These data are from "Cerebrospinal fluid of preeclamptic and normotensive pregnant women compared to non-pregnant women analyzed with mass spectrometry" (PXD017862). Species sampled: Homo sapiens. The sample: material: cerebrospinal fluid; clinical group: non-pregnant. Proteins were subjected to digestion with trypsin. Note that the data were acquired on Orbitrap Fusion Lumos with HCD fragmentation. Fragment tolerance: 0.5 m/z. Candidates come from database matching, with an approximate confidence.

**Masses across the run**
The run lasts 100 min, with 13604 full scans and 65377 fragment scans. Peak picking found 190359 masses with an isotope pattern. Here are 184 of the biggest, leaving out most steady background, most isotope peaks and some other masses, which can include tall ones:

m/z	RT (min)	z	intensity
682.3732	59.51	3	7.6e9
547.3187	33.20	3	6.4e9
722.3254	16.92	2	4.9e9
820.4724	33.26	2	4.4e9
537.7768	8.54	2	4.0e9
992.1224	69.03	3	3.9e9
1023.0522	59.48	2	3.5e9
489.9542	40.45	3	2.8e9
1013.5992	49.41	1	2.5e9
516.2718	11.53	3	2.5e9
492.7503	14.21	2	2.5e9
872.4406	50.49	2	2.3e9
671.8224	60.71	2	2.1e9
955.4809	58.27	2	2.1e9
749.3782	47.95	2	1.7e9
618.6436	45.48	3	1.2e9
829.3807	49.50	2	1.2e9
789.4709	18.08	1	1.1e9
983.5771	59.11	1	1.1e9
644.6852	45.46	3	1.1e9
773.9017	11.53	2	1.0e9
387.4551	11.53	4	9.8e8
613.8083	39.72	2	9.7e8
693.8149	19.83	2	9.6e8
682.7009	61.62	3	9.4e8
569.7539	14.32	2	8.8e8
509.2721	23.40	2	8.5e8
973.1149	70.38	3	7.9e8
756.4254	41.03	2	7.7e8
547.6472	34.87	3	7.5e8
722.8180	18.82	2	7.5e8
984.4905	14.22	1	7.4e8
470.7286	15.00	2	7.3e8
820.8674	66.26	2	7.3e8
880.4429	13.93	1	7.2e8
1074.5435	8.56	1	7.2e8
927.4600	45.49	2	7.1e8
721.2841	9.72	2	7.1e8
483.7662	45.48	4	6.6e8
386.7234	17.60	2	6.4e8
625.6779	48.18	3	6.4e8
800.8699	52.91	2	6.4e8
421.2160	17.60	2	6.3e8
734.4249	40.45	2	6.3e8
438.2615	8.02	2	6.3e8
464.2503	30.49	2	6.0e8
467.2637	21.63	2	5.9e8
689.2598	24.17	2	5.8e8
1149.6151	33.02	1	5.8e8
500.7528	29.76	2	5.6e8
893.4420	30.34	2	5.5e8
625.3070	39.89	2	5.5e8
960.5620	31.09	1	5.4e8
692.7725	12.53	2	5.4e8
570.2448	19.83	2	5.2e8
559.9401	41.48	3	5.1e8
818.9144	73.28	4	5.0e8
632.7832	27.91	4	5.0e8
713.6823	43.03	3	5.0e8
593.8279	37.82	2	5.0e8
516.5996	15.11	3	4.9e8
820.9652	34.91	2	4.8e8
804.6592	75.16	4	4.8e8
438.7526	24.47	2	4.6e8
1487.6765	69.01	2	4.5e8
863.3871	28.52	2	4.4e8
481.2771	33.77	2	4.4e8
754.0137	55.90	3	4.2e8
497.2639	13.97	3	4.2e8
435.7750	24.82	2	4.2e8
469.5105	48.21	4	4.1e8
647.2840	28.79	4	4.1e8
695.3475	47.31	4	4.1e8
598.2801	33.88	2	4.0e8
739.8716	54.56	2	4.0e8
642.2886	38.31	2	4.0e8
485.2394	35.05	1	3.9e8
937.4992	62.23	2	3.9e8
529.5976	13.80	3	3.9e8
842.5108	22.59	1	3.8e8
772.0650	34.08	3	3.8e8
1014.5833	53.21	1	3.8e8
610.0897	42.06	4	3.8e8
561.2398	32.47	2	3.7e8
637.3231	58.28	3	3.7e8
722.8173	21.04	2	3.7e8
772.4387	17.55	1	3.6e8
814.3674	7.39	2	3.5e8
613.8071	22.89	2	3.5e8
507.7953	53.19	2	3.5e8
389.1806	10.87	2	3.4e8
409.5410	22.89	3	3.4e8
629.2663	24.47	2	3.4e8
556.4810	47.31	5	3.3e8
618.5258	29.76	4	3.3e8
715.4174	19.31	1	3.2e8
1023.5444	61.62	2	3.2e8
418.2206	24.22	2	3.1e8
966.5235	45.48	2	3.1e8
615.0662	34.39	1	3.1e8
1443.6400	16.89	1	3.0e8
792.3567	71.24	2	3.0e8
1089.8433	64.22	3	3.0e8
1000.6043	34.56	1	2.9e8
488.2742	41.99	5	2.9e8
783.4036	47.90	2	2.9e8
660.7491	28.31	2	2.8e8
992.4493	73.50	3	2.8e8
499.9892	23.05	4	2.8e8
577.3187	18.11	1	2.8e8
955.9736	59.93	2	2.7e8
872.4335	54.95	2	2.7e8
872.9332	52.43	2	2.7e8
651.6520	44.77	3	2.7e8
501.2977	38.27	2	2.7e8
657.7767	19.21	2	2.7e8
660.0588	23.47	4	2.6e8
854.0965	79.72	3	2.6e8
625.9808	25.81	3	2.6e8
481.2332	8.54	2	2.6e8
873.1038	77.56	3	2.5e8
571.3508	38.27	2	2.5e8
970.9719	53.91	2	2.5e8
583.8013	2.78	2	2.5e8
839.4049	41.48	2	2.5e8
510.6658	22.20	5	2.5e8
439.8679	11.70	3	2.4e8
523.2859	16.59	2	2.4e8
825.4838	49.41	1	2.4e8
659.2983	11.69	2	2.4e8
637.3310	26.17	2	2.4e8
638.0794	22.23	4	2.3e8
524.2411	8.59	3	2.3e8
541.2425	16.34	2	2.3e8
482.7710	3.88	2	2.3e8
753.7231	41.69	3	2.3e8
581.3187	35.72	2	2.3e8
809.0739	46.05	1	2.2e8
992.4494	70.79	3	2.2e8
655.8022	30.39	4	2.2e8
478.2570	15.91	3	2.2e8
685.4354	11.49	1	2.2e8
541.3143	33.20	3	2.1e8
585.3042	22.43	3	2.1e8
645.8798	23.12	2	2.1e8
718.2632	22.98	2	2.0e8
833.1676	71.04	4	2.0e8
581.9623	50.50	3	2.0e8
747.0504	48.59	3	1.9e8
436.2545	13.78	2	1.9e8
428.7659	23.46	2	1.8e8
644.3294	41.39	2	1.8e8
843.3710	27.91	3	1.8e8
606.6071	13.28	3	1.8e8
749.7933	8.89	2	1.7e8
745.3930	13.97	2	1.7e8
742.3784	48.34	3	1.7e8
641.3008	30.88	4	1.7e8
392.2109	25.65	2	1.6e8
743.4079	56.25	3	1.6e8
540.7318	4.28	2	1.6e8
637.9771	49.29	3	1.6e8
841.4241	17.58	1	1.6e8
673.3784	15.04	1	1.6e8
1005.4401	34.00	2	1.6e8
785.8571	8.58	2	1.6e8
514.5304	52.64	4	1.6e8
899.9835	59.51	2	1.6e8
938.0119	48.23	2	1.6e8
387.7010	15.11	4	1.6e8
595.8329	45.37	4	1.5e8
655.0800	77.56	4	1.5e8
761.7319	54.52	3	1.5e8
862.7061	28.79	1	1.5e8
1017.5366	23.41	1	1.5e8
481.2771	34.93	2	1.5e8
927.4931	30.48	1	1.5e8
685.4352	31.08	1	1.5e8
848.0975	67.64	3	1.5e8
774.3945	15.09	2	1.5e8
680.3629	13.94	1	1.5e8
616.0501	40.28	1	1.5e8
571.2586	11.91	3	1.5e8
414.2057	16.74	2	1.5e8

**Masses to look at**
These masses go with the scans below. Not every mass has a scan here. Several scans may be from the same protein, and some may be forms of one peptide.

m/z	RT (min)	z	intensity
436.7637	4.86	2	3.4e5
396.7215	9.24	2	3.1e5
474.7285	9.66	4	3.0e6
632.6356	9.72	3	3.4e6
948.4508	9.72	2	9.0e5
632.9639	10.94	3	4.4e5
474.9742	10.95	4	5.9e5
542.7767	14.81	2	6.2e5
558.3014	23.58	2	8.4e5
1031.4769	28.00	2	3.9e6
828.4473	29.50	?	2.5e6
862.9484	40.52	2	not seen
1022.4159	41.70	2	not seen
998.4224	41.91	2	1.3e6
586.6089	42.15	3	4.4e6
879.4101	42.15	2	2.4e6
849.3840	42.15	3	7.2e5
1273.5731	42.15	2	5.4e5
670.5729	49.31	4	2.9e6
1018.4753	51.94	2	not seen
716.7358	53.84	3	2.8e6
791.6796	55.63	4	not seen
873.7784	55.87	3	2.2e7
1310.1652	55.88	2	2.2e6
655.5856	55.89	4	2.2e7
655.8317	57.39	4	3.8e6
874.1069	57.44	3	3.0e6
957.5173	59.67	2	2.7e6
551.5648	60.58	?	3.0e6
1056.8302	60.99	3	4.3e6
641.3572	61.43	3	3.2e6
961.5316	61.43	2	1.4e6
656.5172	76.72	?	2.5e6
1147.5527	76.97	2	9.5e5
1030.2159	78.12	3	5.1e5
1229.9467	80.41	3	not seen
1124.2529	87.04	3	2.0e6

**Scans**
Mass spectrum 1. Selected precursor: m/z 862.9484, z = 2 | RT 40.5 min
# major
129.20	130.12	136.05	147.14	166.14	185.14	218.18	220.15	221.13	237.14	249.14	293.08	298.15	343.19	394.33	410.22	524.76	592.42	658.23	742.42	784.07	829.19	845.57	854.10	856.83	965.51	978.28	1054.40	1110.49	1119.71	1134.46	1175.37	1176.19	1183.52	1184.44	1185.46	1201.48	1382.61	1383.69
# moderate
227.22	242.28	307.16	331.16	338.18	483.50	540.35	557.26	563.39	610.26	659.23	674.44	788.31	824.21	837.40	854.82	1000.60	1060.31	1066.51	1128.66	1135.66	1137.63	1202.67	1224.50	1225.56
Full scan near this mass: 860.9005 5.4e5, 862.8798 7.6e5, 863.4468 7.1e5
Plausible peptides:
1. KLTPGEVYNLATCSTK [leaning, 80%]
From: Neuronal pentraxin-1 (NPTX1, Q15818), if the peptide is right
Assigned peaks: 129.20 is y1-H2O+, 343.19 is b3+, 1382.61 is y13+, 147.14 is y1+, 136.05 is imm Y, 854.10 is precursor-H2O++, 742.42 is y14++, 1383.69 is y13+ 13C, 837.40 is y8+, 242.28 is b2+, 1000.60 is y9+, 610.26 is y6+

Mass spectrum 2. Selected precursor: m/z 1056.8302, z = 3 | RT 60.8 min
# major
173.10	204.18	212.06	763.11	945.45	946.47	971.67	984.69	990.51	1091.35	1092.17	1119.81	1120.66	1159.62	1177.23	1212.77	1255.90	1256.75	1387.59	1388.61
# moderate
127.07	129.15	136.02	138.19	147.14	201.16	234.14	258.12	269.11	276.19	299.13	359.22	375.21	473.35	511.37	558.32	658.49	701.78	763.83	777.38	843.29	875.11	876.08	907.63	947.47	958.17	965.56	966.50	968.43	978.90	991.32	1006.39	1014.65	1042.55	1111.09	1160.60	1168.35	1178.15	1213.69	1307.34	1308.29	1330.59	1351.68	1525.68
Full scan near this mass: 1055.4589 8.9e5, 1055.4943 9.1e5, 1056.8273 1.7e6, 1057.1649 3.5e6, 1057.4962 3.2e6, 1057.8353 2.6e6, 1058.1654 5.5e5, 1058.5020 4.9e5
Plausible peptides:
1. SLGPNSCSANGPGLYLIHGPNLYCYSDVEK [confident, 99%]
From: Hemopexin (HPX, P02790)
Assigned peaks: 1119.81 is y20++, 1091.35 is y19++, 173.10 is a2+, 763.11 is y13++, 1387.59 is y12+, 1255.90 is y23++, 1388.61 is y12+ 13C, 990.51 is y28+++, 136.02 is imm Y, 258.12 is b3+, 1006.39 is y8+, 1307.34 is y24++, 1042.55 is y18++, 876.08 is y15++, 1330.59 is y11+, 276.19 is y2+, 129.15 is y1-H2O+, 375.21 is y3+, 843.29 is y7+, 201.16 is b2+, 147.14 is y1+, 968.43 is b20++

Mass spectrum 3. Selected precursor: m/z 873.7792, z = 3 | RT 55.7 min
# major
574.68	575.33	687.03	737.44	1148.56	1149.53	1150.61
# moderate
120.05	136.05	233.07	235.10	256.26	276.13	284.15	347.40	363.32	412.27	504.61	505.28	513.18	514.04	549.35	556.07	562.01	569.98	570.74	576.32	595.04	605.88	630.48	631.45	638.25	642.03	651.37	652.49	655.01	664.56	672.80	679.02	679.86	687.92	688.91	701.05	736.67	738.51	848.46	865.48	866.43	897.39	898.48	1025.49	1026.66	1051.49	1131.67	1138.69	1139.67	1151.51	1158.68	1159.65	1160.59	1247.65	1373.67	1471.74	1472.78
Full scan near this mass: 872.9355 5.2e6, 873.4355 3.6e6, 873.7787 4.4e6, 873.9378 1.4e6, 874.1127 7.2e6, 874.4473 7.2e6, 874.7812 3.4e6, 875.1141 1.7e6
Plausible peptides:
1. RKAFC(cam)SFQIYAVPWQGTMTLSK [fairly confident, 90%]
From: Cystatin-C (CST3, P01034)
Assigned peaks: 1148.56 is y10+, 1149.53 is y10+ 13C, 687.03 is b11++, 574.68 is y10++, 737.44 is y7+, 865.48 is y8+, 569.98 is b9++, 736.67 is b12++, 136.05 is imm Y, 738.51 is y7+ 13C, 1051.49 is y9+, 1471.74 is b12+, 513.18 is b8++, 120.05 is imm F, 897.39 is b7+, 1138.69 is b9+, 1247.65 is y11+, 347.40 is y3+, 848.46 is y8-NH3+, 866.43 is y8+ 13C, 1131.67 is y10-NH3+, 1025.49 is b8+, 1472.78 is b12+ 13C

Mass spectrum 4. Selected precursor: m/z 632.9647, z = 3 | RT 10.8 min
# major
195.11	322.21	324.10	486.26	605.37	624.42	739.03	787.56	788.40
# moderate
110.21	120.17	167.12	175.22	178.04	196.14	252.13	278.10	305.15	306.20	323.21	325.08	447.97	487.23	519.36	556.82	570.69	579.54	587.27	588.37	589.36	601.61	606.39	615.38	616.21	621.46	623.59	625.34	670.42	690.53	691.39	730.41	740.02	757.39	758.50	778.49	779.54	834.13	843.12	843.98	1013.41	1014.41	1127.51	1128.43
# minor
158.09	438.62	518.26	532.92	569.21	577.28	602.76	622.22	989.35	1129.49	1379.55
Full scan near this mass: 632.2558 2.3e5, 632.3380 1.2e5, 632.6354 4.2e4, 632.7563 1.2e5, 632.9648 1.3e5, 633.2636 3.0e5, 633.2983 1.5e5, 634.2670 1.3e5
Plausible peptides:
1. GHQ(deam)PPPEMAGHSLASSHR [fairly confident, 90%]
From: Calsyntenin-3 (CLSTN3, Q9BQT9)
Assigned peaks: 787.56 is y15++, 739.03 is y14++, 486.26 is y4+, 195.11 is b2+, 605.37 is b12-H2O++, 324.10 is b3+, 175.22 is y1+, 615.38 is b6+, 690.53 is y13++, 843.12 is y16-H2O++, 306.20 is b3-H2O+, 757.39 is y7+, 778.49 is y15-H2O++, 167.12 is a2+, 487.23 is y4+ 13C, 178.04 is b2-NH3+, 110.21 is imm H, 758.50 is y7+ 13C, 570.69 is b11++, 587.27 is a6+, 670.42 is y6+, 1379.55 is y13+, 518.26 is b5+, 158.09 is y1-NH3+, 577.28 is y11++

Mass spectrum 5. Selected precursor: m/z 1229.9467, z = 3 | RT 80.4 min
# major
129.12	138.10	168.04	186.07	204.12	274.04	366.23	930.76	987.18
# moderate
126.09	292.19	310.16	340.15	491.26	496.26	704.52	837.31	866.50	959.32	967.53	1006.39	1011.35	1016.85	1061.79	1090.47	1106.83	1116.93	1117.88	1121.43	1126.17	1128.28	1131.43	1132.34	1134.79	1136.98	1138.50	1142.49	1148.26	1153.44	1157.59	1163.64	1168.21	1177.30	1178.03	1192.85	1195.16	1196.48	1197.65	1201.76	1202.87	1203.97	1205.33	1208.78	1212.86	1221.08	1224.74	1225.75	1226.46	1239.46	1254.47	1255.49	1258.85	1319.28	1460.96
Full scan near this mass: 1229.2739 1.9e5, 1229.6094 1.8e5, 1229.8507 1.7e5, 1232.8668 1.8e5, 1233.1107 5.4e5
Plausible peptides: no reliable match

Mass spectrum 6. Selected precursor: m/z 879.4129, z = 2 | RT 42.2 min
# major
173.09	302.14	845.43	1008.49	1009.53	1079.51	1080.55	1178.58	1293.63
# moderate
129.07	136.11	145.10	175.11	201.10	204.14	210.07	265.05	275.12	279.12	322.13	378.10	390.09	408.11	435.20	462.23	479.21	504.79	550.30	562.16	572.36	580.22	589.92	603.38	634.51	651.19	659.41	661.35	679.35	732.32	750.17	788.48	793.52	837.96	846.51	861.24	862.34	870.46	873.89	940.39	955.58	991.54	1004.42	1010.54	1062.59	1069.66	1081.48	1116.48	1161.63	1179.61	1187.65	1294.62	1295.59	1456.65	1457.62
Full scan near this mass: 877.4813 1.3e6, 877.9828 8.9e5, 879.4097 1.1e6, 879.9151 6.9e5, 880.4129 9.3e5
Plausible peptides:
1. TAEYDVAYGESHLFR [confident, 99%]
From: Collagen alpha-1(VI) chain (COL6A1, P12109)
Assigned peaks: 1079.51 is y9+, 1008.49 is y8+, 845.43 is y7+, 1080.55 is y9+ 13C, 302.14 is b3+, 1009.53 is y8+ 13C, 1178.58 is y10+, 173.09 is b2+, 1293.63 is y11+, 580.22 is b5+, 846.51 is y7+ 13C, 145.10 is a2+, 659.41 is y5+, 1179.61 is y10+ 13C, 1294.62 is y11+ 13C, 788.48 is y6+, 136.11 is imm Y, 793.52 is y13++, 175.11 is y1+, 732.32 is b7-H2O+, 562.16 is b5-H2O+, 1457.62 is y12+ 13C, 1456.65 is y12+, 435.20 is y3+, 651.19 is a6+, 572.36 is y4+, 1062.59 is y9-NH3+, 661.35 is b6-H2O+, 589.92 is y10++, 322.13 is y2+, 1161.63 is y10-NH3+, 991.54 is y8-NH3+, 870.46 is precursor-H2O++, 679.35 is b6+, 504.79 is y8++

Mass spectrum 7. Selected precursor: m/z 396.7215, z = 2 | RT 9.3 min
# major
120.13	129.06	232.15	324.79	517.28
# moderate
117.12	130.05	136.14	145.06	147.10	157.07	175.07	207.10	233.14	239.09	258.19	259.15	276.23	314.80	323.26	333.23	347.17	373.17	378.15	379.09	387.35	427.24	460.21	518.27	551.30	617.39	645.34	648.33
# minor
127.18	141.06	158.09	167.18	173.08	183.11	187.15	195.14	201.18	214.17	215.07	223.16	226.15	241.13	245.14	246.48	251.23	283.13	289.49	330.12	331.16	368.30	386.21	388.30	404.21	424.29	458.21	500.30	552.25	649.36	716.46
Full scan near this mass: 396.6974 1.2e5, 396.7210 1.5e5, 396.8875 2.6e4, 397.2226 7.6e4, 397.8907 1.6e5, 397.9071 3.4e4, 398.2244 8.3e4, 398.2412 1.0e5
Plausible peptides:
1. FKGLN(deam)GR [confident, 99%]
From: Neurocan core protein (NCAN, O14594)
Assigned peaks: 517.28 is y5+, 232.15 is y2+, 518.27 is y5+ 13C, 323.26 is y6++, 175.07 is y1+, 276.23 is b2+, 347.17 is y3+, 645.34 is y6+, 157.07 is y1-H2O+, 460.21 is y4+, 258.19 is b2-H2O+, 333.23 is b3+, 330.12 is y3-NH3+, 214.17 is y2-H2O+

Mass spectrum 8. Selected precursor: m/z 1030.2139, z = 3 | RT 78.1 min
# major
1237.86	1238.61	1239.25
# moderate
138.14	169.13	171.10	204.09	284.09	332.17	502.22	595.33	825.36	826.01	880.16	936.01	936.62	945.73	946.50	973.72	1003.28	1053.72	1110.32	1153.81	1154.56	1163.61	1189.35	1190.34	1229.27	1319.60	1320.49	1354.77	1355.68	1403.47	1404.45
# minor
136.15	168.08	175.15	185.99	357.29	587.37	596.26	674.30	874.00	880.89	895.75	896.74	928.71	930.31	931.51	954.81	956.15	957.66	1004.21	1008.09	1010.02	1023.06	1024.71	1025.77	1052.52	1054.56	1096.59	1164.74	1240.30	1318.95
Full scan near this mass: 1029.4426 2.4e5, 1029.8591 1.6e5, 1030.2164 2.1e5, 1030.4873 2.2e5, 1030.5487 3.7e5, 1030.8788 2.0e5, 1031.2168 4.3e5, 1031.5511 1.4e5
Plausible peptides:
1. VALPAYPASLTDVSLALSELRPNDSGIYR [confident, 99%]
From: Brevican core protein (BCAN, Q96GW7)
Assigned peaks: 1237.86 is y23++, 1403.47 is y26++, 945.73 is y17++, 936.01 is y26+++, 1053.72 is y19++, 1189.35 is y22++, 1153.81 is y21++, 284.09 is b3+, 595.33 is y5+, 171.10 is b2+, 1354.77 is y25++, 136.15 is imm Y, 175.15 is y1+

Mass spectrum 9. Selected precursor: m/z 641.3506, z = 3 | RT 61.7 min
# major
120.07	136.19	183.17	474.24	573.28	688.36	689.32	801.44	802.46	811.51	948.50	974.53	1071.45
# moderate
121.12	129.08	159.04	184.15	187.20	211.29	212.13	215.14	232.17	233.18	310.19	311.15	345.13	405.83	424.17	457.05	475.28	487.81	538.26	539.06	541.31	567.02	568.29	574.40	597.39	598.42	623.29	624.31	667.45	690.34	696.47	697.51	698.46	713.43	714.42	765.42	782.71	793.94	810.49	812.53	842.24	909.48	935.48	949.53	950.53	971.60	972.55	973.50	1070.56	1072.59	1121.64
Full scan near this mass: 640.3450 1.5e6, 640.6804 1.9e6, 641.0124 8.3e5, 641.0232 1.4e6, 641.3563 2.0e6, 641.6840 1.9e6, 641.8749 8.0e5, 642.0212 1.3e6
Plausible peptides:
1. KQ(deam)IVAGVNYFLDVELGR [fairly confident, 90%]
2. KQIVAGVN(deam)YFLDVELGR [doubtful, 5%]
Localization is not certain.
From: Cystatin-C (CST3, P01034)
Assigned peaks, taking the likeliest candidate: 688.36 is y6+, 801.44 is y7+, 120.07 is imm F, 136.19 is imm Y, 573.28 is y5+, 474.24 is y4+, 802.46 is y7+ 13C, 948.50 is y8+, 811.51 is b8+, 974.53 is b9+, 689.32 is y6+ 13C, 949.53 is y8+ 13C, 345.13 is y3+, 697.51 is b7+, 541.31 is b5+, 812.53 is b8+ 13C, 487.81 is b9++, 1121.64 is b10+, 598.42 is b6+, 475.28 is y4+ 13C, 232.17 is y2+, 574.40 is y5+ 13C, 215.14 is y2-NH3+

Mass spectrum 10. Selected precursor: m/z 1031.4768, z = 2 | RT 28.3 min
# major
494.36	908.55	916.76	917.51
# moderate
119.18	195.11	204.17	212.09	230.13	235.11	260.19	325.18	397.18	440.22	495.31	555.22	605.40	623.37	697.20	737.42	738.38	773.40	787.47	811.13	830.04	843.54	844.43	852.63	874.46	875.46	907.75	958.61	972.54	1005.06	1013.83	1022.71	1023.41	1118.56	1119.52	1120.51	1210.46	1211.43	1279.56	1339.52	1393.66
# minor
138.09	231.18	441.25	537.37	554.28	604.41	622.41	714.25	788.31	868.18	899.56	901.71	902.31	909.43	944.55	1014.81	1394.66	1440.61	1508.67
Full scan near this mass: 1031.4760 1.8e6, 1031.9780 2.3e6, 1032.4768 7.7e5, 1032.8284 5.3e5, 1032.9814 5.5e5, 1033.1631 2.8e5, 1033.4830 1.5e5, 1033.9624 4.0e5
Plausible peptides:
1. TQPNLDNC(cam)PFHDQ(deam)PHLK [tentative, 40%]
2. TQPNLDN(deam)C(cam)PFHDQPHLK [doubtful, 25%]
Localization is not certain.
From: Cystatin-C (CST3, P01034), if the peptide is right
Assigned peaks, taking the likeliest candidate: 916.76 is y15++, 494.36 is y4+, 1119.52 is y9+, 212.09 is b2-H2O+, 230.13 is b2+, 1022.71 is precursor-H2O++, 1120.51 is y9+ 13C, 738.38 is y6+, 397.18 is y3+, 1393.66 is y11+, 605.40 is y5-H2O+, 1023.41 is b9-NH3+, 1279.56 is y10+, 623.37 is y5+, 875.46 is y7+, 495.31 is y4+ 13C, 260.19 is y2+, 554.28 is b5+, 1394.66 is y11+ 13C, 1508.67 is y12+, 441.25 is b4+, 537.37 is b5-NH3+

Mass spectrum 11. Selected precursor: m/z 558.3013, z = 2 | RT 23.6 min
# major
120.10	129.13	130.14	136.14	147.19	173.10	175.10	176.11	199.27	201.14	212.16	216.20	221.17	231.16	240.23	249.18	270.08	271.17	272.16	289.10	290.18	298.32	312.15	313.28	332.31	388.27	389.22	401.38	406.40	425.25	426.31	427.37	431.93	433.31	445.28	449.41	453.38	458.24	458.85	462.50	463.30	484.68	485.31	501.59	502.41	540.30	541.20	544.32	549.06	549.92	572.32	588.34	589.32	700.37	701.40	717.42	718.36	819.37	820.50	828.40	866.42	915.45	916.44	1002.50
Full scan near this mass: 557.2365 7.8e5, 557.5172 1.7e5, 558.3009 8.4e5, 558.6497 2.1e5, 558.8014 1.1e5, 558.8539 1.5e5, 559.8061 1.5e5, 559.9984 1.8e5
Plausible peptides:
1. LSSQQFLHR [confident, 99%]
From: Calsyntenin-3 (CLSTN3, Q9BQT9)
Assigned peaks: 120.10 is imm F, 175.10 is y1+, 700.37 is y5+, 915.45 is y7+, 312.15 is y2+, 458.24 is y7++, 572.32 is y4+, 425.25 is y3+, 173.10 is a2+, 1002.50 is y8+, 201.14 is b2+, 701.40 is y5+ 13C, 916.44 is y7+ 13C, 544.32 is b5+, 828.40 is y6+, 449.41 is y7-H2O++, 549.06 is precursor-H2O++

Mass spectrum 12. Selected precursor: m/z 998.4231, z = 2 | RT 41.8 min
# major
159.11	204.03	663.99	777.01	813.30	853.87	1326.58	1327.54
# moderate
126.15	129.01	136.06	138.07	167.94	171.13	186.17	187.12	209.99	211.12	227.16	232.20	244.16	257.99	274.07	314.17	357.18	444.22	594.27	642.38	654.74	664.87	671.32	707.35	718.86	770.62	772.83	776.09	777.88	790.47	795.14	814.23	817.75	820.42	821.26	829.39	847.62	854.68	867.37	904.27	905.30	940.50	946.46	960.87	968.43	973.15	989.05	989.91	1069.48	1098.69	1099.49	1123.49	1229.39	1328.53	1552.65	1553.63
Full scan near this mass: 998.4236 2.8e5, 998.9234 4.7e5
Plausible peptides:
1. AVWSPEPC(cam)TTC(cam)LC(cam)SDGR [confident, 99%]
From: Extracellular matrix protein 2 (ECM2, O94769)
Assigned peaks: 663.99 is y11++, 1326.58 is y11+, 777.01 is y13++, 159.11 is imm W, 1327.54 is y11+ 13C, 232.20 is y2+, 444.22 is b4+, 1552.65 is y13+, 968.43 is y8+, 171.13 is b2+, 357.18 is b3+, 1069.48 is y9+, 1553.63 is y13+ 13C, 867.37 is y7+, 594.27 is y5+, 820.42 is y14++, 707.35 is y6+, 642.38 is a6+, 1229.39 is y10+, 904.27 is y15-H2O++

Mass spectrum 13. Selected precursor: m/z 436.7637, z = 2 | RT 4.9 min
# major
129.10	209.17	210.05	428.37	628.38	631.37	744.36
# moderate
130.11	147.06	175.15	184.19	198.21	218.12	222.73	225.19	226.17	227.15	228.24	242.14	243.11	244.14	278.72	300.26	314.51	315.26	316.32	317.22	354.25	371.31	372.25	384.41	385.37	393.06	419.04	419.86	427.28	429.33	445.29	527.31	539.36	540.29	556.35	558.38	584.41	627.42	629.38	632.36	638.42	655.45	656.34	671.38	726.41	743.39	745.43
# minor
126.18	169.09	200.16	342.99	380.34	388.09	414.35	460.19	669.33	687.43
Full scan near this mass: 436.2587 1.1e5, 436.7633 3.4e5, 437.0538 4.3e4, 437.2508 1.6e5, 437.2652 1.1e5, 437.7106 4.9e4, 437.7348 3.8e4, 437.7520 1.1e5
Plausible peptides:
1. KGELQVAK [confident, 99%]
From: Protocadherin Fat 2 (FAT2, Q9NYQ8)
Assigned peaks: 129.10 is y1-H2O+, 744.36 is y7+, 147.06 is y1+, 218.12 is y2+, 745.43 is y7+ 13C, 539.36 is b5-NH3+, 655.45 is b6+, 558.38 is y5+, 556.35 is b5+, 317.22 is y3+, 726.41 is b7+, 638.42 is b6-NH3+, 300.26 is y3-NH3+, 445.29 is y4+, 540.29 is b5-NH3+ 13C, 315.26 is b3+, 169.09 is b2-NH3+, 687.43 is y6+, 200.16 is y2-H2O+, 669.33 is y6-H2O+

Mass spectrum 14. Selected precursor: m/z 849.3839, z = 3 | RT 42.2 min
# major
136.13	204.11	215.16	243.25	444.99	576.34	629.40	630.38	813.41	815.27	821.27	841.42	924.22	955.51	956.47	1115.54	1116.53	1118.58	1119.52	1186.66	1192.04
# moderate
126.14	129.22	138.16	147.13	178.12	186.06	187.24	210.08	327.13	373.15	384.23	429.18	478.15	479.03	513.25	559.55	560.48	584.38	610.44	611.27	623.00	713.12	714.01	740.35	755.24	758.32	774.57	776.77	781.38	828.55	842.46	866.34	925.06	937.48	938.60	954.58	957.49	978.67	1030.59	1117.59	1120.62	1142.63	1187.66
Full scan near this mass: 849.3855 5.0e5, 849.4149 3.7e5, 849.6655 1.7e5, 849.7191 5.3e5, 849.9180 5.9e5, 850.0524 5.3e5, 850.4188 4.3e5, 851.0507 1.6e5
Plausible peptides:
1. VFC(cam)NMETGETC(cam)VYPTQPSVAQK [fairly confident, 90%]
From: Collagen alpha-1(I) chain (COL1A1, P02452)
Assigned peaks: 955.51 is y9+, 956.47 is y9+ 13C, 629.40 is y6+, 136.13 is imm Y, 1118.58 is y10+, 204.11 is b3++, 937.48 is y9-H2O+, 147.13 is y1+, 611.27 is y6-H2O+, 740.35 is y7-NH3+ or y13++, 138.16 is y2++, 781.38 is b6+

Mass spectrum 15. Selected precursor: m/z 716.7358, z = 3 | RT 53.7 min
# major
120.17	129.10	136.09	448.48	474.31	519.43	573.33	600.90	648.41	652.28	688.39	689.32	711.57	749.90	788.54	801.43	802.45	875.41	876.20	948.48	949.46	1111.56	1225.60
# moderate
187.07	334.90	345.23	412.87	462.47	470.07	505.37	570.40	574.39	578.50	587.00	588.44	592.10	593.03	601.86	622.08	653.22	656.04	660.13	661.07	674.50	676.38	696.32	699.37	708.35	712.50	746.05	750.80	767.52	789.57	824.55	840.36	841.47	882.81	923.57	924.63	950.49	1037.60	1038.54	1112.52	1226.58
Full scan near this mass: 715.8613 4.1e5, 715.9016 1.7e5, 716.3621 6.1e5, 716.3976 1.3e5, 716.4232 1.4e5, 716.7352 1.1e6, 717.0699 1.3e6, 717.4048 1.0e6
Relative to scan 9, the neutral mass is about 226.16 Da heavier. Shared peaks include that scan's y3+, y4+, y5+, y6+, y7+ and y8+. Shifted by that mass, divided by the ion's charge: that scan's b5+ to 767.52 (b7+ here), b6+ to 824.55 (b8+ here), b7+ to 923.57 (b9+ here), b8+ to 1037.60 (b10+ here), b9++ to 600.90 (b11++ here).
Plausible peptides:
1. ARKQIVAGVNYFLDVELGR [confident, 99%]
From: Cystatin-C (CST3, P01034)
Assigned peaks: 801.43 is y7+, 688.39 is y6+, 948.48 is y8+, 689.32 is y6+ 13C, 802.45 is y7+ 13C, 949.46 is y8+ 13C, 519.43 is b10++, 573.33 is y5+, 1111.56 is y9+, 600.90 is b11++, 136.09 is imm Y, 474.31 is y4+, 788.54 is b14++, 120.17 is imm F, 1225.60 is y10+, 412.87 is b8++, 1226.58 is y10+ 13C, 345.23 is y3+, 1112.52 is y9+ 13C, 674.50 is b12++, 1037.60 is b10+, 923.57 is b9+, 462.47 is b9++, 824.55 is b8+, 696.32 is b6+, 1038.54 is b10+ 13C, 767.52 is b7+

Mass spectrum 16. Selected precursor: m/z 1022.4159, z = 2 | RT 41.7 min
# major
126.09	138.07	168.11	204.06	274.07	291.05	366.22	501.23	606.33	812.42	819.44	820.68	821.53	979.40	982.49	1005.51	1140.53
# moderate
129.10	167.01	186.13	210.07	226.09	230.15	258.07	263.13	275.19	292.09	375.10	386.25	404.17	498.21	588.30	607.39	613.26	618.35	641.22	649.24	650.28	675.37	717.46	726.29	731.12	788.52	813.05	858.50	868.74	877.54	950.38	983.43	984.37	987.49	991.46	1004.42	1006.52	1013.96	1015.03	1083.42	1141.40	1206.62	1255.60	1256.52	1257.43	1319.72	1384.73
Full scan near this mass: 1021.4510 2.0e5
Plausible peptides: unassigned

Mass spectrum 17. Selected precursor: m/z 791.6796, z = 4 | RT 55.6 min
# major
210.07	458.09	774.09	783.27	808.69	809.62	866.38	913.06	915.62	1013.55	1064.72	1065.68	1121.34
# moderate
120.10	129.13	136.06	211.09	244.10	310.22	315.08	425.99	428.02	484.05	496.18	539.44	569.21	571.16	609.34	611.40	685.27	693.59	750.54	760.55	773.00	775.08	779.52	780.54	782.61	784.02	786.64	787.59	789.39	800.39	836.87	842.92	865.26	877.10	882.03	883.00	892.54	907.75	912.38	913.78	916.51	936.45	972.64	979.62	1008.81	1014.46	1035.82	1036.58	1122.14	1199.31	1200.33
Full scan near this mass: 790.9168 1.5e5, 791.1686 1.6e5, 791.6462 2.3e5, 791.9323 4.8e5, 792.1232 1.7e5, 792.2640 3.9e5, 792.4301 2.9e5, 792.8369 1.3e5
Plausible peptides:
1. IAGDAPLQGVLGGALTIPC(cam)HVHYLRPPPSR selected as M+1 [doubtful, 30%]
2. IAGDAPLQ(deam)GVLGGALTIPC(cam)HVHYLRPPPSR [doubtful, 5%]
From: Brevican core protein (BCAN, Q96GW7), if the peptide is right
Assigned peaks, taking the likeliest candidate: 808.69 is y13++, 1064.72 is y19++, 915.62 is y15++, 1121.34 is y20++, 1199.31 is y22++, 244.10 is y2-H2O+, 936.45 is y26+++, 136.06 is imm Y, 428.02 is b5+

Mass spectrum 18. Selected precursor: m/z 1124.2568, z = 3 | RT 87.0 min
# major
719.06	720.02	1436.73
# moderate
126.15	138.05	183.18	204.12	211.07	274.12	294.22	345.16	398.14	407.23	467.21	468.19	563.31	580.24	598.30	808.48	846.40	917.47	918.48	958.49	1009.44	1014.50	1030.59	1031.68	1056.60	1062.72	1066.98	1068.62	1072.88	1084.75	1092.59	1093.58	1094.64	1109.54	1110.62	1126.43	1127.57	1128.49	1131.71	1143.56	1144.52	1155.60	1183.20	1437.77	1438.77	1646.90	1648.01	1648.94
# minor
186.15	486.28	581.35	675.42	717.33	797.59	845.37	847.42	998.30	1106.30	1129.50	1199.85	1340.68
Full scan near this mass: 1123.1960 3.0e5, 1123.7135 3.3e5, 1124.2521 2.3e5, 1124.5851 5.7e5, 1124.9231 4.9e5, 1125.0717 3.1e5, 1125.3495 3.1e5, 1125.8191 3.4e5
Plausible peptides:
1. VASVDMGPQ(deam)QLPDGQSLPIPPVILAELGSDPTK [tentative, 40%]
2. VASVDMGPQQ(deam)LPDGQSLPIPPVILAELGSDPTK [doubtful, 35%]
Localization is not certain.
From: Beta-Ala-His dipeptidase (CNDP1, Q96KN2), if the peptide is right
Assigned peaks, taking the likeliest candidate: 719.06 is y14++, 1436.73 is y14+, 1437.77 is y14+ 13C, 1127.57 is b11+, 1646.90 is y16+, 1648.01 is y16+ 13C, 1128.49 is b11+ 13C, 345.16 is y3+, 1109.54 is b11-H2O+, 1030.59 is y10+, 1014.50 is b10+, 917.47 is y9+, 846.40 is y8+, 1031.68 is y10+ 13C, 274.12 is y5++, 1143.56 is y11+, 717.33 is y7+

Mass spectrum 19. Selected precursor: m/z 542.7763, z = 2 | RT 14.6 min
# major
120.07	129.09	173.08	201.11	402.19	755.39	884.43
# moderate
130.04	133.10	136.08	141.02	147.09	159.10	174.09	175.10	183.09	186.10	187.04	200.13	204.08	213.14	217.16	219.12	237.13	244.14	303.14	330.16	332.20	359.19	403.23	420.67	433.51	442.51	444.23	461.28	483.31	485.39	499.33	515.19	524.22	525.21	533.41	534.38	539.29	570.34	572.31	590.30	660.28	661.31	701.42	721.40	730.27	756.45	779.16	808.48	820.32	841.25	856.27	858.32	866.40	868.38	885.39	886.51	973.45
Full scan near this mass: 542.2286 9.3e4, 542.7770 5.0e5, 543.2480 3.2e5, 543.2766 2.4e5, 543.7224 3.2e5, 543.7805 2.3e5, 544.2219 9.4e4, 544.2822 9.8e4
Plausible peptides:
1. SLECLHPGTK [confident, 98%]
From: Complement factor I (CFI, P05156)
Assigned peaks: 173.08 is a2+, 884.43 is y8+, 402.19 is y4+, 201.11 is b2+, 129.09 is y1-H2O+, 755.39 is y7+, 885.39 is y8+ 13C, 147.09 is y1+, 866.40 is y8-H2O+, 499.33 is y9++, 756.45 is y7+ 13C, 403.23 is y4+ 13C, 539.29 is y5+, 330.16 is b3+, 183.09 is b2-H2O+

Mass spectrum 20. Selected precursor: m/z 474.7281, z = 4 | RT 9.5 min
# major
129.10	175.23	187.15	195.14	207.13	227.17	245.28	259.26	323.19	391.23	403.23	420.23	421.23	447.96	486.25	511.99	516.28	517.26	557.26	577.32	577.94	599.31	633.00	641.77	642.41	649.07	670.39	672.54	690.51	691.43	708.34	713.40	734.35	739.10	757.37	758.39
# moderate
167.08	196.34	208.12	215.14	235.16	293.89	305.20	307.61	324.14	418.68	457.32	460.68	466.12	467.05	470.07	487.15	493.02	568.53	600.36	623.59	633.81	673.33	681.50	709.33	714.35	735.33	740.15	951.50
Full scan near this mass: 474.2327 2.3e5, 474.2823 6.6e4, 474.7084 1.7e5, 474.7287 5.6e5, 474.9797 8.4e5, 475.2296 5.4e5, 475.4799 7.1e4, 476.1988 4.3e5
Against scan 4, the neutral mass is about 0.99 Da lighter. The peaks in common include that scan's b2+, y1+, y4+, y6+, y7+, y11++, y13++ and y14++.
Plausible peptides:
1. GHQPPPEMAGHSLASSHR [confident, 99%]
From: Calsyntenin-3 (CLSTN3, Q9BQT9)
Assigned peaks: 690.51 is y13++, 420.23 is b4+, 323.19 is b3+, 757.37 is y7+, 195.14 is b2+, 511.99 is y10++, 577.32 is y11++, 259.26 is b5++, 557.26 is y5+, 670.39 is y6+, 486.25 is y4+, 739.10 is y14++, 175.23 is y1+, 758.39 is y7+ 13C, 641.77 is y12++, 403.23 is b4-NH3+, 493.02 is y14+++ or b10-H2O++, 167.08 is a2+, 951.50 is y9+, 460.68 is y13+++, 681.50 is y13-H2O++, 307.61 is b6++, 305.20 is b3-H2O+

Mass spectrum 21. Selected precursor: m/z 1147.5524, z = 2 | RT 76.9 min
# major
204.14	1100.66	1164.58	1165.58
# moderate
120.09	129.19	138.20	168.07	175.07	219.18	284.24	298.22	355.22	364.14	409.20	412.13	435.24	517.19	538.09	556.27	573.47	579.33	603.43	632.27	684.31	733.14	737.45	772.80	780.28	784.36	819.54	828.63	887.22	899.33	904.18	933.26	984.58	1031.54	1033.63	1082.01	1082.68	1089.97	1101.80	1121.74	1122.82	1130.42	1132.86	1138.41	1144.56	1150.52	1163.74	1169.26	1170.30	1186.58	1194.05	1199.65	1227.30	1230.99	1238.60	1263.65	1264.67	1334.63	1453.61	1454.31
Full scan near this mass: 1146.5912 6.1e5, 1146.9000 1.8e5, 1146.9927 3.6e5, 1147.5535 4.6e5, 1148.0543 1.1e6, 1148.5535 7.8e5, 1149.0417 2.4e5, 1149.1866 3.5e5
Plausible peptides:
1. AFCSFQIYAVP(ox)WQGTMTLSK [leaning, 80%]
2. AFCSFQIYAVPW(ox)QGTMTLSK [doubtful, 5%]
Localization is not certain.
From: Cystatin-C (CST3, P01034)
Assigned peaks, taking the likeliest candidate: 1164.58 is y10+, 1165.58 is y10+ 13C, 684.31 is b6+, 1263.65 is y11+, 120.09 is imm F, 556.27 is b5+, 1334.63 is y12+, 1130.42 is b10+, 129.19 is y1-H2O+, 219.18 is b2+, 780.28 is b7-NH3+, 1264.67 is y11+ 13C, 1138.41 is precursor-H2O++, 737.45 is y7+, 579.33 is y5+, 1031.54 is b9+, 409.20 is b4+

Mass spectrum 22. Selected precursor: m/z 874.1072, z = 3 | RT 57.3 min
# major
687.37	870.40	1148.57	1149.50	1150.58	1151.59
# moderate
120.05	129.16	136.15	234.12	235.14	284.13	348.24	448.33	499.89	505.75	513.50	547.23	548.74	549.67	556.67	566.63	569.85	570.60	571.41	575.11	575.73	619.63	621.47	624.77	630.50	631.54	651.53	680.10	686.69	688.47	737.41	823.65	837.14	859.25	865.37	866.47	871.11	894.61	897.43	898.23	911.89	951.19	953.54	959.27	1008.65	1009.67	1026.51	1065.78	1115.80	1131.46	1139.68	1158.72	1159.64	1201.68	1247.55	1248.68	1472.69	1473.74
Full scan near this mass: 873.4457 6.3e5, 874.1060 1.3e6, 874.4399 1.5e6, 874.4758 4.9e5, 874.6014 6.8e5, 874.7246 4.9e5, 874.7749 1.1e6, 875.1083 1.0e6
Relative to scan 3, this peptide measures about 0.98 Da heavier. The peaks in common include scan 3's b7+, b11++, y7+, y8+, y10+ and y11+.
Plausible peptides:
1. RKAFC(cam)SFQ(deam)IYAVPWQGTMTLSK [fairly confident, 85%]
From: Cystatin-C (CST3, P01034)
Assigned peaks: 687.37 is b11++, 1148.57 is y10+, 865.37 is y8+, 737.41 is y7+, 120.05 is imm F, 136.15 is imm Y, 129.16 is a1+ or y1-H2O+, 1139.68 is b9+, 1247.55 is y11+, 448.33 is y4+, 1131.46 is y10-NH3+, 1473.74 is b12+ 13C, 897.43 is b7+, 624.77 is y11++, 1026.51 is b8+, 234.12 is y2+, 1248.68 is y11+ 13C, 1472.69 is b12+

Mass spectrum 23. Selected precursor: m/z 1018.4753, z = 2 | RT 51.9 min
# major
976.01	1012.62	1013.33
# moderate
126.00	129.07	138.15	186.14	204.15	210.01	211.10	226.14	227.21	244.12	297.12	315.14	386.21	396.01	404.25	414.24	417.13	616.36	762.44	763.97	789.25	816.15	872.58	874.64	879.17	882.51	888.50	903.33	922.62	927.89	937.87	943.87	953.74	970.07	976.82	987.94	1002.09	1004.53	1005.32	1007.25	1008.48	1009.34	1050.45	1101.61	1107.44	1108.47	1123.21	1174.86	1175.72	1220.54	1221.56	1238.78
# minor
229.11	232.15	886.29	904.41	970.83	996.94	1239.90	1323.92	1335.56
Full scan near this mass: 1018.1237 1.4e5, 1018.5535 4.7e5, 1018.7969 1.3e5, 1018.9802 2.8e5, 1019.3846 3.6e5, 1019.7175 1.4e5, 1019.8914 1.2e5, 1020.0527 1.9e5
Plausible peptides:
1. EANVACLDLGFQQGADTQR [fairly confident, 90%]
From: Complement factor I (CFI, P05156)
Assigned peaks: 1107.44 is y10+, 1009.34 is precursor-H2O++, 1220.54 is y11+, 315.14 is b3+, 1108.47 is y10+ 13C, 404.25 is y3+, 903.33 is y8+, 414.24 is b4+, 1050.45 is y9+, 1221.56 is y11+ 13C, 297.12 is b3-H2O+, 904.41 is y8+ 13C, 886.29 is y8-NH3+, 1335.56 is y12+

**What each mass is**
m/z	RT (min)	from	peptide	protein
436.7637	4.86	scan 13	KGELQVAK	FAT2
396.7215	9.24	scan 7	FKGLN(deam)GR	NCAN
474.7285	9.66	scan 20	GHQPPPEMAGHSLASSHR	CLSTN3
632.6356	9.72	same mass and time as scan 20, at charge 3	GHQPPPEMAGHSLASSHR	CLSTN3
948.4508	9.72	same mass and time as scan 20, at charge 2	GHQPPPEMAGHSLASSHR	CLSTN3
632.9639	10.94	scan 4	GHQ(deam)PPPEMAGHSLASSHR	CLSTN3
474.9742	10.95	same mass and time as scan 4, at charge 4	GHQ(deam)PPPEMAGHSLASSHR	CLSTN3
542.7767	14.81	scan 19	SLECLHPGTK	CFI
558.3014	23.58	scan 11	LSSQQFLHR	CLSTN3
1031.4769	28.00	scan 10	TQPNLDNC(cam)PFHDQ(deam)PHLK (only a guess)	CST3, if the peptide is right
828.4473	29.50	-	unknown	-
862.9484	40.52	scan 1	KLTPGEVYNLATCSTK (uncertain)	NPTX1, if the peptide is right
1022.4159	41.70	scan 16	unknown	-
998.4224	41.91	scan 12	AVWSPEPC(cam)TTC(cam)LC(cam)SDGR	ECM2
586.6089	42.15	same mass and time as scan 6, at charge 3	TAEYDVAYGESHLFR	COL6A1
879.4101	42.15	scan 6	TAEYDVAYGESHLFR	COL6A1
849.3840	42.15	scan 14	VFC(cam)NMETGETC(cam)VYPTQPSVAQK	COL1A1
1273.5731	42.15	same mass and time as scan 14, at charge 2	VFC(cam)NMETGETC(cam)VYPTQPSVAQK	COL1A1
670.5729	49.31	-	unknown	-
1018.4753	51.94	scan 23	EANVACLDLGFQQGADTQR	CFI
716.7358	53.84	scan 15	ARKQIVAGVNYFLDVELGR	CST3
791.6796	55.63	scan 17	IAGDAPLQGVLGGALTIPC(cam)HVHYLRPPPSR selected as M+1 (only a guess)	BCAN, if the peptide is right
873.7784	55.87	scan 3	RKAFC(cam)SFQIYAVPWQGTMTLSK	CST3
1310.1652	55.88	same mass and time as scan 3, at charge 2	RKAFC(cam)SFQIYAVPWQGTMTLSK	CST3
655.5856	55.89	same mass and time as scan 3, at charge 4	RKAFC(cam)SFQIYAVPWQGTMTLSK	CST3
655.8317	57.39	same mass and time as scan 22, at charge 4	RKAFC(cam)SFQ(deam)IYAVPWQGTMTLSK	CST3
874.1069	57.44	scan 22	RKAFC(cam)SFQ(deam)IYAVPWQGTMTLSK	CST3
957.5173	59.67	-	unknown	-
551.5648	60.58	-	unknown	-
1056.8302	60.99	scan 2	SLGPNSCSANGPGLYLIHGPNLYCYSDVEK	HPX
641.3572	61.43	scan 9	KQ(deam)IVAGVNYFLDVELGR (site uncertain)	CST3
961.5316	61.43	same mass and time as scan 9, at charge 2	KQ(deam)IVAGVNYFLDVELGR (site uncertain)	CST3
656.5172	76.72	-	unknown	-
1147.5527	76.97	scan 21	AFCSFQIYAVP(ox)WQGTMTLSK (site uncertain)	CST3
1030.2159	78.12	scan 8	VALPAYPASLTDVSLALSELRPNDSGIYR	BCAN
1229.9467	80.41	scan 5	unknown	-
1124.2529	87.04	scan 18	VASVDMGPQ(deam)QLPDGQSLPIPPVILAELGSDPTK (only a guess)	CNDP1, if the peptide is right

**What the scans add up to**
- Scans 3, 9, 15, 21 and 22: 4 peptides of Cystatin-C (CST3, P01034). These scans cover residues 78-96 and 119-140 of its 146 residues. Scan 10 may belong here too.
- Scans 4, 11 and 20: 2 peptides of Calsyntenin-3 (CLSTN3, Q9BQT9). These scans cover residues 814-840 of its 956 residues.
- Scans 19 and 23: 2 peptides of Complement factor I (CFI, P05156). These scans cover residues 90-99 and 149-167 of its 583 residues.